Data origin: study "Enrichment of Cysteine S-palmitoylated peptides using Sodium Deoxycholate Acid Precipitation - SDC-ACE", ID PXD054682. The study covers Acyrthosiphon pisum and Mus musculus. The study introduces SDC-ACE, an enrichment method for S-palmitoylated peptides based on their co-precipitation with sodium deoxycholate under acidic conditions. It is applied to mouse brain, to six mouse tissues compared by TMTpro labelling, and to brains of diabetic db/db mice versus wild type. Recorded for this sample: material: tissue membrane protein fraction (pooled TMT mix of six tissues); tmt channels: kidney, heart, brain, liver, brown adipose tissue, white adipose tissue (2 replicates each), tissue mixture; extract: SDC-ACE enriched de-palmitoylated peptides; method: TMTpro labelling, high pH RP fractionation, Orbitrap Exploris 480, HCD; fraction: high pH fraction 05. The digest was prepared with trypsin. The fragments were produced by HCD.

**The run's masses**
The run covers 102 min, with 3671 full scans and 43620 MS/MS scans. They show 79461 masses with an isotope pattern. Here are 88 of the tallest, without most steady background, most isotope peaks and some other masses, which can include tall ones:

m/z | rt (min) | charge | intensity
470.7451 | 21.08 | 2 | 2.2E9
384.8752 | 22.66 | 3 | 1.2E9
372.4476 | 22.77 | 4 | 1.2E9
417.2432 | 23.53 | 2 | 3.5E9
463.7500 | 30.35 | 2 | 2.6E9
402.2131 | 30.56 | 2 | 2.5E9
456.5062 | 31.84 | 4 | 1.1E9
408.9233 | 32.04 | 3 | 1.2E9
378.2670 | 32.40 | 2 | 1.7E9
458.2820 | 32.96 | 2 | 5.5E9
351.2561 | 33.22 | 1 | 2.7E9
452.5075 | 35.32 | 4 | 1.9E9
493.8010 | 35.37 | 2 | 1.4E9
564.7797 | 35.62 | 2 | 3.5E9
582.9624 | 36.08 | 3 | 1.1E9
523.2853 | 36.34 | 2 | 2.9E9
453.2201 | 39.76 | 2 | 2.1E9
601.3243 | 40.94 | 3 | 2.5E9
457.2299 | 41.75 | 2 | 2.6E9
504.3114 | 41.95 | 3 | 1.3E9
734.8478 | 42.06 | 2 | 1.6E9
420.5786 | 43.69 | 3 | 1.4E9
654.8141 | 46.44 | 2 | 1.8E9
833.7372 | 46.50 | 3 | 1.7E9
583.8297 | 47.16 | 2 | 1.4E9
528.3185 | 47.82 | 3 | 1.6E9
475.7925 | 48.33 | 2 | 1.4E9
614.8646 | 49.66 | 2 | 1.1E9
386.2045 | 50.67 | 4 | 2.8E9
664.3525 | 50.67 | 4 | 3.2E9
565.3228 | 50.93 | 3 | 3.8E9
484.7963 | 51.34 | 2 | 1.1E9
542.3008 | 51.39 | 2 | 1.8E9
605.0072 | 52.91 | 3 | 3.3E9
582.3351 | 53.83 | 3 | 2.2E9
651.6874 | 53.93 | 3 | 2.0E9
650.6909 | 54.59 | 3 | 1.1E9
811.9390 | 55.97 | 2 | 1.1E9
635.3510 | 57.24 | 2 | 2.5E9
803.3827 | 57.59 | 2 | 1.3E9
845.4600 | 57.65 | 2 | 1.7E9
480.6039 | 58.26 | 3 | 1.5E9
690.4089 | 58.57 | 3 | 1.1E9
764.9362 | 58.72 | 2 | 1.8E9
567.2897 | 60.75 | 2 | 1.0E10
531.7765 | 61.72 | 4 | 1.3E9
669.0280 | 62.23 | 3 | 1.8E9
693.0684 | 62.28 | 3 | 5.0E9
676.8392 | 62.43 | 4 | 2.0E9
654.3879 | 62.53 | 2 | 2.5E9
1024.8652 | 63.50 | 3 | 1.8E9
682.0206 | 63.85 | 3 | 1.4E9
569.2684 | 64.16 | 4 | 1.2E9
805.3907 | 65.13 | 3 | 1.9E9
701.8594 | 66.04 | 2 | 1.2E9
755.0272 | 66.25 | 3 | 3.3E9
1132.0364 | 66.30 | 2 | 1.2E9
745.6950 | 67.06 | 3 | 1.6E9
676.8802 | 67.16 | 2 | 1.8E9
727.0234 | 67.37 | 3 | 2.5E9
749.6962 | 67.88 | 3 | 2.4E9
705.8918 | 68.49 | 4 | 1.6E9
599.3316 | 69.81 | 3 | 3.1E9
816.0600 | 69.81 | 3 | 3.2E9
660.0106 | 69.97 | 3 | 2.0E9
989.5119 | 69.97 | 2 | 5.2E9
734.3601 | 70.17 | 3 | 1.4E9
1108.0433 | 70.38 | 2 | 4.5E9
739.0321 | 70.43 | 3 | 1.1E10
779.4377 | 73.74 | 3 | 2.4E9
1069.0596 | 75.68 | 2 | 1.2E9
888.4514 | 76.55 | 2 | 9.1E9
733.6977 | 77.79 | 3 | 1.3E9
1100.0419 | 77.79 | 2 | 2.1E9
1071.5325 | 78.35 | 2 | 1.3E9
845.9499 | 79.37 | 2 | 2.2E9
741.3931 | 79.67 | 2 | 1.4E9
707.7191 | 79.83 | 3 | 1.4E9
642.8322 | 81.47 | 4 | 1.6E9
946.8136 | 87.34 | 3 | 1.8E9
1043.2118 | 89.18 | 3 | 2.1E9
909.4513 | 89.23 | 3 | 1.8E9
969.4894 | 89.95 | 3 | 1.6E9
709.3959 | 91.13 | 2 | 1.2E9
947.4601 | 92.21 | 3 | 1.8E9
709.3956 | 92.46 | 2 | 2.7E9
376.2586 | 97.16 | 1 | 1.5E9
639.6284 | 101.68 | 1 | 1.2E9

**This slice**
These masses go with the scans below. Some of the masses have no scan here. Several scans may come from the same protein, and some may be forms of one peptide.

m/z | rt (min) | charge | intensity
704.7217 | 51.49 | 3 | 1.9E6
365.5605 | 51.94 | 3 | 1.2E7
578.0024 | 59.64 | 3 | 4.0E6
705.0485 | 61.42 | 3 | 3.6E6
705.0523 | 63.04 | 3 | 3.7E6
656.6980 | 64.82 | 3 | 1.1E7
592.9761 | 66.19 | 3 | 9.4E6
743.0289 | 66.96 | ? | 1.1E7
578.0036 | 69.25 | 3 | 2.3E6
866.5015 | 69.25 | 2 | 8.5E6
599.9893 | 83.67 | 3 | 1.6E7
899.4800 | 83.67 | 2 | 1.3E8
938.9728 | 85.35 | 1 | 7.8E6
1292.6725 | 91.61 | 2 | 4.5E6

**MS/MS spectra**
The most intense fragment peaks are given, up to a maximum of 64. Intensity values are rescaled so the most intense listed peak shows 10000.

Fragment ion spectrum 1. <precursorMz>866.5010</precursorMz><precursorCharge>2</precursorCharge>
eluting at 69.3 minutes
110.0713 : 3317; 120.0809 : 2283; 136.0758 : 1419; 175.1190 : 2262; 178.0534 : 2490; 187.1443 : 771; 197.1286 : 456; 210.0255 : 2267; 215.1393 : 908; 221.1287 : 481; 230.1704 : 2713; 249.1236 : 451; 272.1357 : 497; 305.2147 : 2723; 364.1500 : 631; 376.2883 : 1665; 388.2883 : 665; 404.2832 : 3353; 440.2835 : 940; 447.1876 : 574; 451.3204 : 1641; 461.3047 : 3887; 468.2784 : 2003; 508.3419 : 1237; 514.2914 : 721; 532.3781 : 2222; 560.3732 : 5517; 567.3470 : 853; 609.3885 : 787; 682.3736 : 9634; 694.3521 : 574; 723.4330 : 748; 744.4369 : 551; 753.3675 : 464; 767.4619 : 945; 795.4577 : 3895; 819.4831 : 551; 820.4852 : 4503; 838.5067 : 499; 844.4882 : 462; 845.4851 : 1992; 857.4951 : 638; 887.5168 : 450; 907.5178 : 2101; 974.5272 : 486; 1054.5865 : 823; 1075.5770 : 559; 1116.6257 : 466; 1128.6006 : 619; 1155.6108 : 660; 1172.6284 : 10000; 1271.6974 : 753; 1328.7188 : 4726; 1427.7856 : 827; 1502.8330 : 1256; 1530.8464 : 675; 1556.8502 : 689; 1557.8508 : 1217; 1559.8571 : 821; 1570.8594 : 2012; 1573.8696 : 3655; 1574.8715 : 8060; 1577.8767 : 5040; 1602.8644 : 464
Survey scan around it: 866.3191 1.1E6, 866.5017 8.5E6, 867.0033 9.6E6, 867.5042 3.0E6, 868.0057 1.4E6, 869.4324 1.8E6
Peak assignments: 1172.6284 -> y11; 560.3732 -> b3; 1328.7188 -> y13; 461.3047 -> b2; 404.2832 -> b1; 305.2147 -> intact tag; 175.1190 -> y1; 532.3781 -> a3; 845.4851 -> y8; 376.2883 -> a1; 1271.6974 -> y12; 1155.6108 -> y11-NH3; 857.4951 -> precursor-H2O++; 1075.5770 -> y10; 744.4369 -> y7; 272.1357 -> y2-NH3; 974.5272 -> y9; 1116.6257 -> b9; 887.5168 -> b6
Matches: {"[+304.2071]-VGVPTETGALTLNR": 0.99}
Protein: 3-ketoacyl-CoA thiolase, mitochondrial (Acaa2, Q8BWT1)

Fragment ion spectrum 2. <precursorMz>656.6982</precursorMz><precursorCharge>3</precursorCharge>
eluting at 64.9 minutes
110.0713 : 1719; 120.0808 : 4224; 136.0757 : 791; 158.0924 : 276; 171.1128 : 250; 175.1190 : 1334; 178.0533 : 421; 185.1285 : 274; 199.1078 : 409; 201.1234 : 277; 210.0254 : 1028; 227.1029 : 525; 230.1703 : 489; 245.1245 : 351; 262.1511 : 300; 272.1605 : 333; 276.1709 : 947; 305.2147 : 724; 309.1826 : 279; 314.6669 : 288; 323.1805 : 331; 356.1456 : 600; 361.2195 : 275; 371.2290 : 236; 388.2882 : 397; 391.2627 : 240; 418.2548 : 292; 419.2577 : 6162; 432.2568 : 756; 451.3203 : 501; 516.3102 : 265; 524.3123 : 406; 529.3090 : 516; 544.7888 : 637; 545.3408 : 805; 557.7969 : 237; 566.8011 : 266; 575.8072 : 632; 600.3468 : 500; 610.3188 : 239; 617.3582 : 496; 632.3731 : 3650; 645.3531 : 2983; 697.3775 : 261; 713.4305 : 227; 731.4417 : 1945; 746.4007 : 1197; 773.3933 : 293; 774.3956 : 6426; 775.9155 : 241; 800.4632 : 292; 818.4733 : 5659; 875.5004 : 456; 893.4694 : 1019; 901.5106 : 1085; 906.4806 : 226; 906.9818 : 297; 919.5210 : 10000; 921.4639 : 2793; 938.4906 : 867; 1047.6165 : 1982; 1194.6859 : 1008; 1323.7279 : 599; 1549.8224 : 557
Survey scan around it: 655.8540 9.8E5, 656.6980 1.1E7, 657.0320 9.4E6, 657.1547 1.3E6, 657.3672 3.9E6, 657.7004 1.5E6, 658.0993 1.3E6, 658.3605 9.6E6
Peak assignments: 919.5210 -> y9; 818.4733 -> y8; 120.0808 -> F immonium; 632.3731 -> y6; 731.4417 -> y7; 175.1190 -> y1; 901.5106 -> y9-H2O; 545.3408 -> y5; 432.2568 -> y4; 305.2147 -> intact tag; 575.8072 -> b7++; 356.1456 -> PEE internal; 227.1029 -> PE internal; 199.1078 -> PE-CO internal; 245.1245 -> y2-NH3; 272.1605 -> SLA internal; 262.1511 -> y2; 800.4632 -> y8-H2O; 201.1234 -> SL internal; 158.0924 -> y1-NH3; 361.2195 -> y3; 185.1285 -> LA internal; 566.8011 -> b7-H2O++; 171.1128 -> AV internal; 610.3188 -> b8-H2O++; 371.2290 -> VSLA internal; 713.4305 -> y7-H2O
Matches: {"NPEEFK[+304.2071]TSVSLAVSR": 0.99}
Protein: AP-2 complex subunit alpha-2 (Ap2a2, P17427)

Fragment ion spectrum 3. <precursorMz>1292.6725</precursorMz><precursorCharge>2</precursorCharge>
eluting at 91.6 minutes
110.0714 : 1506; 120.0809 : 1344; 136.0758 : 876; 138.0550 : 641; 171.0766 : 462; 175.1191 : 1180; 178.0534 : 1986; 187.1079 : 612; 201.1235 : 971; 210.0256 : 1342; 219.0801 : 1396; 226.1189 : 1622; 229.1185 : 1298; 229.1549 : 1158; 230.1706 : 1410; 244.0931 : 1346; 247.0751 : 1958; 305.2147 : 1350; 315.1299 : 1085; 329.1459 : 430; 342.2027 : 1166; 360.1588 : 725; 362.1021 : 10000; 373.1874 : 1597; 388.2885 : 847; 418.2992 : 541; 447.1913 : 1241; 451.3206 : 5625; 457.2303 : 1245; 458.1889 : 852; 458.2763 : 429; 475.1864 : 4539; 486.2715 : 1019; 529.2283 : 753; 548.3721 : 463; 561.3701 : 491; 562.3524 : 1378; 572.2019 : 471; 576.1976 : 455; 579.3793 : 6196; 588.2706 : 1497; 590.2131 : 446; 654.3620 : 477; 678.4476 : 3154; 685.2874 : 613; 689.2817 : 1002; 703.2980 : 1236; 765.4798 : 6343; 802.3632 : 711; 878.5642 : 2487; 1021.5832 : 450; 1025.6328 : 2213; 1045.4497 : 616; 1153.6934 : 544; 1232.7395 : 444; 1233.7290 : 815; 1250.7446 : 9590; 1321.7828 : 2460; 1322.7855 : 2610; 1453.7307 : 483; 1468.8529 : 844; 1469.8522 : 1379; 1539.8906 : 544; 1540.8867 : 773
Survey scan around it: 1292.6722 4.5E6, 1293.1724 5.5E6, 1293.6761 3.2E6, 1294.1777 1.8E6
Peak assignments: 362.1021 -> b3; 1250.7446 -> y8; 765.4798 -> y4; 579.3793 -> y2; 451.3206 -> y1; 475.1864 -> b4; 678.4476 -> y3; 1322.7855 -> y9 M+1; 878.5642 -> y5; 1321.7828 -> y9; 1025.6328 -> y6; 247.0751 -> b2; 226.1189 -> PQ internal; 373.1874 -> PQF internal; 588.2706 -> b5; 219.0801 -> a2; 1469.8522 -> y10 M+1; 562.3524 -> y2-NH3; 305.2147 -> intact tag; 244.0931 -> NE internal; 120.0809 -> F immonium; 229.1185 -> DL internal; 457.2303 -> DLID internal; 447.1913 -> a4; 703.2980 -> b6; 342.2027 -> DLI internal; 315.1299 -> NEA internal; 486.2715 -> PQFL internal; 201.1235 -> LS internal; 458.1889 -> DVNE internal; 1468.8529 -> y10; 1233.7290 -> y8-NH3; 1540.8867 -> y11 M+1; 360.1588 -> MDL internal; 802.3632 -> b7; 1045.4497 -> b9; 685.2874 -> b6-H2O; 187.1079 -> SV internal; 1153.6934 -> y7; 1539.8906 -> y11; 561.3701 -> y2-H2O; 1232.7395 -> y8-H2O; 329.1459 -> DVN internal
Matches: {"DMDLIDVNEAFAPQFLSVQK[+304.2071]": 0.99}
Protein: 3-ketoacyl-CoA thiolase, mitochondrial (Acaa2, Q8BWT1)

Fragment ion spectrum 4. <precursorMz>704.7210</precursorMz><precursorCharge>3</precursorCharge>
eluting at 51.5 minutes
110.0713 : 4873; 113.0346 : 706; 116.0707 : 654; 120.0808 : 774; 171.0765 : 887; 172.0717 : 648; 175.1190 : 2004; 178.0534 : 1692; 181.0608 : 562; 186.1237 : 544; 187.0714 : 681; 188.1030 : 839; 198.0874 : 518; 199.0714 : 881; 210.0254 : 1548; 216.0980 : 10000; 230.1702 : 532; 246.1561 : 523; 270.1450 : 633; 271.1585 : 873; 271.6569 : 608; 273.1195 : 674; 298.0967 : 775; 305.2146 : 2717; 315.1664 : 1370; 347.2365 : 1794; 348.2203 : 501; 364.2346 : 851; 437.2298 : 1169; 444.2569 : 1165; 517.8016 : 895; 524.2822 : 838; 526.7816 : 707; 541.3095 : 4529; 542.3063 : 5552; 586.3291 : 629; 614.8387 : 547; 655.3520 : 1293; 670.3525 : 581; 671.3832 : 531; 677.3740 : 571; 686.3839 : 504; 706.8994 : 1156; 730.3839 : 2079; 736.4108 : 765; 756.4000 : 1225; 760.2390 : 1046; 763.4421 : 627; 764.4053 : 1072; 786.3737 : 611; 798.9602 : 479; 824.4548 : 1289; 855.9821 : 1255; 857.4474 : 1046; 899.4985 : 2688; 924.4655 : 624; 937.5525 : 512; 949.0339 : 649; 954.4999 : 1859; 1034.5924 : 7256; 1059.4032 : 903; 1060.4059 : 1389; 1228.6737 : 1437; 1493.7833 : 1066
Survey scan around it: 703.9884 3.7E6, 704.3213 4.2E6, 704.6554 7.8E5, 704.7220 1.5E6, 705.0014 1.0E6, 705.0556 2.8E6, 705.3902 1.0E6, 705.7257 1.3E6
Peak assignments: 110.0713 -> H immonium; 305.2146 -> intact tag; 730.3839 -> y8; 175.1190 -> y1; 1493.7833 -> y17; 924.4655 -> y10
Matches: {"[+304.2071]-TNVSGGAIALGHPLGGSGSR": 0.90}
Protein: 3-ketoacyl-CoA thiolase, mitochondrial (Acaa2, Q8BWT1)

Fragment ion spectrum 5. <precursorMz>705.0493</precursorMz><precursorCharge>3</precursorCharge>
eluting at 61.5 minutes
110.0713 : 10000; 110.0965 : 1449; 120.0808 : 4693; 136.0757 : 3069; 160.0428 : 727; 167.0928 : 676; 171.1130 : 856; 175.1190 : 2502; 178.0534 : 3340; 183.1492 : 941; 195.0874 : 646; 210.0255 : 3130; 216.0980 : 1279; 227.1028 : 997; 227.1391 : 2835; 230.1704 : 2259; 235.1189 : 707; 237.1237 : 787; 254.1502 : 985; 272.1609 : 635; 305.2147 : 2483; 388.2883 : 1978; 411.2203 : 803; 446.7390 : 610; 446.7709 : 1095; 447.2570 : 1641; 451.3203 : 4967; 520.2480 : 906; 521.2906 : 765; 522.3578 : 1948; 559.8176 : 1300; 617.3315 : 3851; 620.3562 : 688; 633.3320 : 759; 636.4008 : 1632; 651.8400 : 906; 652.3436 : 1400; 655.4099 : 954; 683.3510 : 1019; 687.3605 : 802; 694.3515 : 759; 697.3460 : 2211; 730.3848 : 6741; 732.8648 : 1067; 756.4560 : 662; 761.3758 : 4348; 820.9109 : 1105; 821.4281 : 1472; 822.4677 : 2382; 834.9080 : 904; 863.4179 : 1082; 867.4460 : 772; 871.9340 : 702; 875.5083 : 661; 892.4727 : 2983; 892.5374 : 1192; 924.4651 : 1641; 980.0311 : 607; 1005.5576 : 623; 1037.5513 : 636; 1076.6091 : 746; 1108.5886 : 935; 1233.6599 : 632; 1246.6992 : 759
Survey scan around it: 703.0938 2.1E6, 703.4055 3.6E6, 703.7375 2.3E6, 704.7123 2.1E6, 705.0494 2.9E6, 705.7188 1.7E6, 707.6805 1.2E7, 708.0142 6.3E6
Compared with scan 4, this peptide measures about 0.98 Da heavier. The peaks in common include that scan's y1, y8 and y10.
Peak assignments: 110.0713 -> H immonium; 730.3848 -> y8; 892.4727 -> b7; 175.1190 -> y1; 305.2147 -> intact tag; 924.4651 -> y10; 821.4281 -> b6; 1108.5886 -> y12; 520.2480 -> y6; 867.4460 -> y9; 521.2906 -> b2; 633.3320 -> y7; 1246.6992 -> b11; 620.3562 -> b3; 1037.5513 -> y11; 1005.5576 -> b8
Matches: {"[+304.2071]-TN[+0.9840]VSGGAIALGHPLGGSGSR": 0.95}
Protein: 3-ketoacyl-CoA thiolase, mitochondrial (Acaa2, Q8BWT1)

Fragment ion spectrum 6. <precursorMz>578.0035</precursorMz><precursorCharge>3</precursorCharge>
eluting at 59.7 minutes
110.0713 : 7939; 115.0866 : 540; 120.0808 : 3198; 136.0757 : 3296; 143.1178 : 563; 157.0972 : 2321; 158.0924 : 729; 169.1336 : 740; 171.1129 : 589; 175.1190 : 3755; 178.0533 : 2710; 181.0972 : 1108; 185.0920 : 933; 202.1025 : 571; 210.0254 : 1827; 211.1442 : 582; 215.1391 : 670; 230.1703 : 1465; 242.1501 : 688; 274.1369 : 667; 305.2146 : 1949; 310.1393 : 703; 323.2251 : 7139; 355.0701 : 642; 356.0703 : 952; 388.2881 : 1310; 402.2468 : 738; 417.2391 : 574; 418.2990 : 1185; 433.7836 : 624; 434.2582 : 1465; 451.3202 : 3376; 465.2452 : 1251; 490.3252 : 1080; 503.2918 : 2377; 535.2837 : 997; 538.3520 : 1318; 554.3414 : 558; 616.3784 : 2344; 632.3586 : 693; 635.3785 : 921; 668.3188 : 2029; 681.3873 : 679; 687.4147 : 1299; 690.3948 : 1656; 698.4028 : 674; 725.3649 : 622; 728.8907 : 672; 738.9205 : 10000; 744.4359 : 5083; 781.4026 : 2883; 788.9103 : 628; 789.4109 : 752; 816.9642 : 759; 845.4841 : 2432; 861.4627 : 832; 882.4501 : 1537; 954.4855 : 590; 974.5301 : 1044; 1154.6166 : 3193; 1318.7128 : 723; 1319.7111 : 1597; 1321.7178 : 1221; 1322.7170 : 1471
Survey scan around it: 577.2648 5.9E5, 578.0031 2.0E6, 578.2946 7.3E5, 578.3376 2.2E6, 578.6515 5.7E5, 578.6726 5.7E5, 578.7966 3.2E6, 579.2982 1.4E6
Same neutral mass as scan 1, in a different charge state, but 10 min earlier. Recurring here: scan 1's y1, y7, y8 and y9.
Peak assignments: 744.4359 -> y7; 175.1190 -> y1; 1154.6166 -> y11-H2O; 845.4841 -> y8; 503.2918 -> y4; 616.3784 -> y5; 305.2146 -> intact tag; 687.4147 -> y6; 974.5301 -> y9; 402.2468 -> y3; 158.0924 -> y1-NH3; 242.1501 -> GAL internal
Matches: {"[+304.2071]-VGVPTETGALTLNR": 0.99}
Protein: 3-ketoacyl-CoA thiolase, mitochondrial (Acaa2, Q8BWT1)

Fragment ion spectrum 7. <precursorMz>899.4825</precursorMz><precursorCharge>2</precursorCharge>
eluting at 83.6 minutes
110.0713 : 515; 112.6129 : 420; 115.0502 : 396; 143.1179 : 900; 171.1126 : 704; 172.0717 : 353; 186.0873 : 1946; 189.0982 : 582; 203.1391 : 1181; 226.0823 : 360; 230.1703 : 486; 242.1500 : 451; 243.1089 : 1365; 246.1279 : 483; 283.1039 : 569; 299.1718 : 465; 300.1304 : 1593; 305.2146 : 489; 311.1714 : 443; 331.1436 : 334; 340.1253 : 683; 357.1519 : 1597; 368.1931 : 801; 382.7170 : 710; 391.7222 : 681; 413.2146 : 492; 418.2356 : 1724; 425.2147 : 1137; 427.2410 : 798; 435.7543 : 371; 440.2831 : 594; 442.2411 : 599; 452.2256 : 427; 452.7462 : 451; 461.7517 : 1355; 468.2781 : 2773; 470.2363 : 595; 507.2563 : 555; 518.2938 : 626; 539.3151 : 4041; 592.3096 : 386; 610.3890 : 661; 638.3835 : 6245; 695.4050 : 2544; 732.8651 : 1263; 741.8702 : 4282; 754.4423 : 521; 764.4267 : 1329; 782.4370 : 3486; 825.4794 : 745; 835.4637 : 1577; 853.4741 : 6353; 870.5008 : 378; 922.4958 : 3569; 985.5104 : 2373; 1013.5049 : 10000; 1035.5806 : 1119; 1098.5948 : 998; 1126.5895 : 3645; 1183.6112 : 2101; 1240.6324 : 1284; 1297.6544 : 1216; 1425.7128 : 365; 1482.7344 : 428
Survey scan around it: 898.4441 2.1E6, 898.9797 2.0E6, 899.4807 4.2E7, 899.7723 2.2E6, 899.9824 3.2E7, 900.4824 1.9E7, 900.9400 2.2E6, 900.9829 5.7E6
Peak assignments: 1013.5049 -> b7; 853.4741 -> b6; 638.3835 -> b3; 539.3151 -> b2; 1126.5895 -> b8; 782.4370 -> b5; 468.2781 -> b1; 695.4050 -> b4; 985.5104 -> a7; 1183.6112 -> b9; 186.0873 -> GQ internal; 300.1304 -> GGGQ internal; 835.4637 -> b6-H2O; 243.1089 -> GGQ internal; 764.4267 -> b5-H2O; 1240.6324 -> b10; 1297.6544 -> b11; 203.1391 -> y2; 1098.5948 -> a8; 143.1179 -> AV-CO internal; 825.4794 -> a6; 171.1126 -> AV internal; 610.3890 -> a3; 440.2831 -> a1; 754.4423 -> a5; 305.2146 -> intact tag; 299.1718 -> QGI internal; 242.1500 -> GIA internal; 1482.7344 -> b13; 115.0502 -> GG internal; 1425.7128 -> b12; 172.0717 -> GGG internal; 331.1436 -> C[+57.0215]IG internal
Matches: {"[+304.2071]-YAVGSAC[+57.0215]IGGGQGIAL": 0.99}
Protein: 3-ketoacyl-CoA thiolase, mitochondrial (Acaa2, Q8BWT1)

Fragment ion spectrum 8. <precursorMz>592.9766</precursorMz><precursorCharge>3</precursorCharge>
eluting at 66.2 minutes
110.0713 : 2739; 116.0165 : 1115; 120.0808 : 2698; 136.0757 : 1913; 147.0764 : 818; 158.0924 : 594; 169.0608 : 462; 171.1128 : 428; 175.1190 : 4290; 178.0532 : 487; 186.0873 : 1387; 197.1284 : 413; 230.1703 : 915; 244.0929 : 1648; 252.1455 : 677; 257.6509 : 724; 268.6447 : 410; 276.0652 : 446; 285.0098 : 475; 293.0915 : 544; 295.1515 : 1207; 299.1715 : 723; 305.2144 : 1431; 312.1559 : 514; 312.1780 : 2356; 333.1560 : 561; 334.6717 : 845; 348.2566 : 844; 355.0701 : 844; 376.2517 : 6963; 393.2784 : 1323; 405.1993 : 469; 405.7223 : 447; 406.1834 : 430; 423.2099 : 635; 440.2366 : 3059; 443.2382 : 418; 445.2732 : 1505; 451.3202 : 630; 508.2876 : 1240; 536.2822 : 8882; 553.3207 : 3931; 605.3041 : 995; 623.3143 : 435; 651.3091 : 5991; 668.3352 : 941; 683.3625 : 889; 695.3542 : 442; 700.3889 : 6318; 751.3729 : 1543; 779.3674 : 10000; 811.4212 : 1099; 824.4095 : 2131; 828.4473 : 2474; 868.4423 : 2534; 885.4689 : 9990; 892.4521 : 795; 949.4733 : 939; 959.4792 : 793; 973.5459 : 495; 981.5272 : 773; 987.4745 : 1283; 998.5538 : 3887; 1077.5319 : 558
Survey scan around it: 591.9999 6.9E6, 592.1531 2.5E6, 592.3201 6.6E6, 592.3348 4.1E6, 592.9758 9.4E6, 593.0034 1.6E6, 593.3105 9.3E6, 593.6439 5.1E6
Peak assignments: 779.3674 -> b4; 885.4689 -> y7; 536.2822 -> b2; 376.2517 -> b1; 700.3889 -> y5; 651.3091 -> b3; 175.1190 -> y1; 553.3207 -> y4; 998.5538 -> y8; 440.2366 -> y3; 110.0713 -> H immonium; 120.0808 -> F immonium; 868.4423 -> y7-NH3; 828.4473 -> y6; 312.1780 -> y2; 244.0929 -> N[+0.9840]Q internal; 751.3729 -> a4; 305.2144 -> intact tag; 186.0873 -> GQ internal; 508.2876 -> a2; 295.1515 -> y2-NH3; 811.4212 -> y6-NH3; 949.4733 -> b6; 683.3625 -> y5-NH3; 348.2566 -> a1; 892.4521 -> b5; 981.5272 -> y8-NH3; 299.1715 -> QLG internal; 423.2099 -> y3-NH3; 158.0924 -> y1-NH3; 333.1560 -> GQF internal; 1077.5319 -> b7; 276.0652 -> C[+57.0215]N[+0.9840] internal; 623.3143 -> a3; 171.1128 -> LG internal; 443.2382 -> y7++
Matches: {"[+304.2071]-AC[+57.0215]N[+0.9840]QLGQFLQHR": 0.99}
Protein: AP-2 complex subunit alpha-2 (Ap2a2, P17427) (or a close relative)

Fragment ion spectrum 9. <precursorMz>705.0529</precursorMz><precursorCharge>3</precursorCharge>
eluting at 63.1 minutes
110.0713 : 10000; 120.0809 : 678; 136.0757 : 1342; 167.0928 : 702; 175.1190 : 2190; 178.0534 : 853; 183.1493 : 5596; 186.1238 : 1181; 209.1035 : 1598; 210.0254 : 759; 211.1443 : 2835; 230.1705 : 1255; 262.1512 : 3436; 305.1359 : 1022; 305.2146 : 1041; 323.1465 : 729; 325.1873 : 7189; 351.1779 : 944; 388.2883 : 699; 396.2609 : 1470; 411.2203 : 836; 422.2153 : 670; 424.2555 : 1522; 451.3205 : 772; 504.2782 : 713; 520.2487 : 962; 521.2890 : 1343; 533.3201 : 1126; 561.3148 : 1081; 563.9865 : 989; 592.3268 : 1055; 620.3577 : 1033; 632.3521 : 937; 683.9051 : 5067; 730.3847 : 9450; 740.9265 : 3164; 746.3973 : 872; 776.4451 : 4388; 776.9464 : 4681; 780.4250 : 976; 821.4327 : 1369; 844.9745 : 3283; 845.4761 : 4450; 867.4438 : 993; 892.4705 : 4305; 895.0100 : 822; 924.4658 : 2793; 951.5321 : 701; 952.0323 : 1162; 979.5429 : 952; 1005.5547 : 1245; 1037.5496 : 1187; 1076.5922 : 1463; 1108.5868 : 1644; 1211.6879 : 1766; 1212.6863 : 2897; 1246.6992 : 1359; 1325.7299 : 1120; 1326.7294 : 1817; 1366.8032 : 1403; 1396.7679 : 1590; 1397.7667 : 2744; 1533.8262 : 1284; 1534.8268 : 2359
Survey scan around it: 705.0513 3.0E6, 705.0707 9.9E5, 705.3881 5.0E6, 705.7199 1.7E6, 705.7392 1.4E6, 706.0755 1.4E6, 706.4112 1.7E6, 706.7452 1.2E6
Same precursor as scan 5, but 2 min later. The peaks in common include that scan's b11, y1, y6, y8, y9, y10, y11 and y12.
Peak assignments: 110.0713 -> H immonium; 730.3847 -> y8; 325.1873 -> PLGG internal; 892.4705 -> b7; 262.1512 -> y2; 924.4658 -> y10; 175.1190 -> y1; 1108.5868 -> y12; 1076.5922 -> b9; 821.4327 -> b6; 1246.6992 -> b11; 521.2890 -> b2; 1005.5547 -> b8; 1037.5496 -> y11; 305.2146 -> intact tag; 620.3577 -> b3; 867.4438 -> y9; 520.2487 -> y6; 746.3973 -> b5-H2O
Matches: {"[+304.2071]-TN[+0.9840]VSGGAIALGHPLGGSGSR": 0.98}
Protein: 3-ketoacyl-CoA thiolase, mitochondrial (Acaa2, Q8BWT1)

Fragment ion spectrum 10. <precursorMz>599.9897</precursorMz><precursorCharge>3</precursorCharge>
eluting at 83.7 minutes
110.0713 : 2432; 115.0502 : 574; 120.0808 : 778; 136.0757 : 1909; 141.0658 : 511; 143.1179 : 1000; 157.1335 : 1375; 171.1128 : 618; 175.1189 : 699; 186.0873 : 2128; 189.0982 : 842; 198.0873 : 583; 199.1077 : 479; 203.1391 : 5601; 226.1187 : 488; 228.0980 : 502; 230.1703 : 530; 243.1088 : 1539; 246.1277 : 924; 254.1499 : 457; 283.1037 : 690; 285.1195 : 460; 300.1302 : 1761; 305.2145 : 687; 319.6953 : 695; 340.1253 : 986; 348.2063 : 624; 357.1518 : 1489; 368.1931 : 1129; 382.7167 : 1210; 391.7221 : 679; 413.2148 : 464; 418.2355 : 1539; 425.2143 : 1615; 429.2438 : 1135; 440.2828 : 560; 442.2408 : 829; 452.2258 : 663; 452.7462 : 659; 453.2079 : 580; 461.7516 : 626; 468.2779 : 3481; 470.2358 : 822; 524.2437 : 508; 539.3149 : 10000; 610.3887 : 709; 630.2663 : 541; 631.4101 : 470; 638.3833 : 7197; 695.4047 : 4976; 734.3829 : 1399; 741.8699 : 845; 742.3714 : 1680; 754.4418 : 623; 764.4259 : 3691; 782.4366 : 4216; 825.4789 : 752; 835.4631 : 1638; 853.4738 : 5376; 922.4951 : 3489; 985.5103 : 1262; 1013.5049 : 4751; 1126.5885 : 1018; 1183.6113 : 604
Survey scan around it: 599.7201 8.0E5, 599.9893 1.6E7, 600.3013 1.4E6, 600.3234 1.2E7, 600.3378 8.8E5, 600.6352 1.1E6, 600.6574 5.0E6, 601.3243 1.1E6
Same neutral mass as scan 7, in a different charge state and at about the same time. The peaks in common include that scan's b3, b4, b5, b6, b7, b8, b9 and y2.
Peak assignments: 539.3149 -> b2; 638.3833 -> b3; 203.1391 -> y2; 853.4738 -> b6; 695.4047 -> b4; 1013.5049 -> b7; 782.4366 -> b5; 764.4259 -> b5-H2O; 468.2779 -> b1; 186.0873 -> GQ internal; 136.0757 -> Y immonium; 300.1302 -> GGGQ internal; 835.4631 -> b6-H2O; 243.1088 -> GGQ internal; 985.5103 -> a7; 1126.5885 -> b8; 143.1179 -> AV-CO internal; 825.4789 -> a6; 610.3887 -> a3; 305.2145 -> intact tag; 754.4418 -> a5; 171.1128 -> AV internal; 1183.6113 -> b9; 115.0502 -> GG internal; 440.2828 -> a1
Matches: {"[+304.2071]-YAVGSAC[+57.0215]IGGGQGIAL": 0.99}
Protein: 3-ketoacyl-CoA thiolase, mitochondrial (Acaa2, Q8BWT1)

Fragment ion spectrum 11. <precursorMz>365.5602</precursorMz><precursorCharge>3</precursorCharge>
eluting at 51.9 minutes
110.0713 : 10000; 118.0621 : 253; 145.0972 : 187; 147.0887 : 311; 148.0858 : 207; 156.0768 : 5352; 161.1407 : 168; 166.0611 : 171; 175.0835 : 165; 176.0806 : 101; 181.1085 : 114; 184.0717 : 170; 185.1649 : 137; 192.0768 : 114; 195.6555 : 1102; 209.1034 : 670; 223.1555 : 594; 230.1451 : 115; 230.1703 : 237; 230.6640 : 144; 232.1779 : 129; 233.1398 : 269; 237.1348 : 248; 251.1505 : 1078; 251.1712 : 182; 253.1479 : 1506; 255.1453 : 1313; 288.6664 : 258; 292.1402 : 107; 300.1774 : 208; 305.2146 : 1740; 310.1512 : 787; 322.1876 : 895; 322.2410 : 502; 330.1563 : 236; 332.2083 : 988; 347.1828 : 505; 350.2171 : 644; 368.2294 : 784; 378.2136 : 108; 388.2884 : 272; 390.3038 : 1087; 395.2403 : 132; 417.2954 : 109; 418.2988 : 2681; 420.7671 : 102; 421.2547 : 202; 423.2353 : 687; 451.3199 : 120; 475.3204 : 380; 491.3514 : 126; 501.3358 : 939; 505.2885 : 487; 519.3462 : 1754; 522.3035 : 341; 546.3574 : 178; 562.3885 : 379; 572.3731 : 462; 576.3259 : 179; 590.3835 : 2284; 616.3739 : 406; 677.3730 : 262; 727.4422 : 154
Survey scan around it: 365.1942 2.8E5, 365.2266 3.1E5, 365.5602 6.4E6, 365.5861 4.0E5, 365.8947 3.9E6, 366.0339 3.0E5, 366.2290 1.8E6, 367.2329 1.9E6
Peak assignments: 110.0713 -> H immonium; 156.0768 -> y1; 418.2988 -> b1; 590.3835 -> b3; 519.3462 -> b2; 305.2146 -> intact tag; 253.1479 -> y4++; 255.1453 -> y2; 390.3038 -> a1; 251.1505 -> HL internal; 501.3358 -> b2-H2O; 322.1876 -> AHL internal; 310.1512 -> TAH internal; 368.2294 -> y3; 423.2353 -> TAHL internal; 209.1034 -> AH internal; 350.2171 -> y3-H2O; 223.1555 -> HL-CO internal; 505.2885 -> y4; 572.3731 -> b3-H2O; 562.3885 -> a3; 677.3730 -> y6; 288.6664 -> y5++; 237.1348 -> y2-H2O; 421.2547 -> AHLV internal; 576.3259 -> y5; 727.4422 -> b4; 491.3514 -> a2; 181.1085 -> AH-CO internal; 292.1402 -> TAH-H2O internal; 420.7671 -> b5++
Matches: {"[+304.2071]-ITAHLVH": 0.99}
Protein: 3-ketoacyl-CoA thiolase, mitochondrial (Acaa2, Q8BWT1)

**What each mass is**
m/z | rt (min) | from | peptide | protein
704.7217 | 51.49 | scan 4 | [+304.2071]-TNVSGGAIALGHPLGGSGSR | Acaa2
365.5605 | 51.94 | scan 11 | [+304.2071]-ITAHLVH | Acaa2
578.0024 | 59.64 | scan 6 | [+304.2071]-VGVPTETGALTLNR | Acaa2
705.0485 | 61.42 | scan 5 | [+304.2071]-TN[+0.9840]VSGGAIALGHPLGGSGSR | Acaa2
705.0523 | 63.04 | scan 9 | [+304.2071]-TN[+0.9840]VSGGAIALGHPLGGSGSR | Acaa2
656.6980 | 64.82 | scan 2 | NPEEFK[+304.2071]TSVSLAVSR | Ap2a2
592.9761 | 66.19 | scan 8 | [+304.2071]-AC[+57.0215]N[+0.9840]QLGQFLQHR | Ap2a2 (or a close relative)
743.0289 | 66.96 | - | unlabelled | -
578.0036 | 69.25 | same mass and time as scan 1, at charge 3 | [+304.2071]-VGVPTETGALTLNR | Acaa2
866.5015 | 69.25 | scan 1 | [+304.2071]-VGVPTETGALTLNR | Acaa2
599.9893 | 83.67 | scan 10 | [+304.2071]-YAVGSAC[+57.0215]IGGGQGIAL | Acaa2
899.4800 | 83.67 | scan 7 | [+304.2071]-YAVGSAC[+57.0215]IGGGQGIAL | Acaa2
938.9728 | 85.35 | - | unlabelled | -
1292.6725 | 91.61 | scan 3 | DMDLIDVNEAFAPQFLSVQK[+304.2071] | Acaa2

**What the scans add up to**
- Scans 1, 3, 4, 5, 6, 7, 9, 10 and 11: 5 peptides of 3-ketoacyl-CoA thiolase, mitochondrial (Acaa2, Q8BWT1). These scans cover residues 77-90, 313-332, 341-367 and 376-391 of its 397 residues.
- Scans 2 and 8: 2 peptides of AP-2 complex subunit alpha-2 (Ap2a2, P17427). These scans cover residues 218-232 and 329-340 of its 938 residues. 1 of the peptides could also come from a close relative.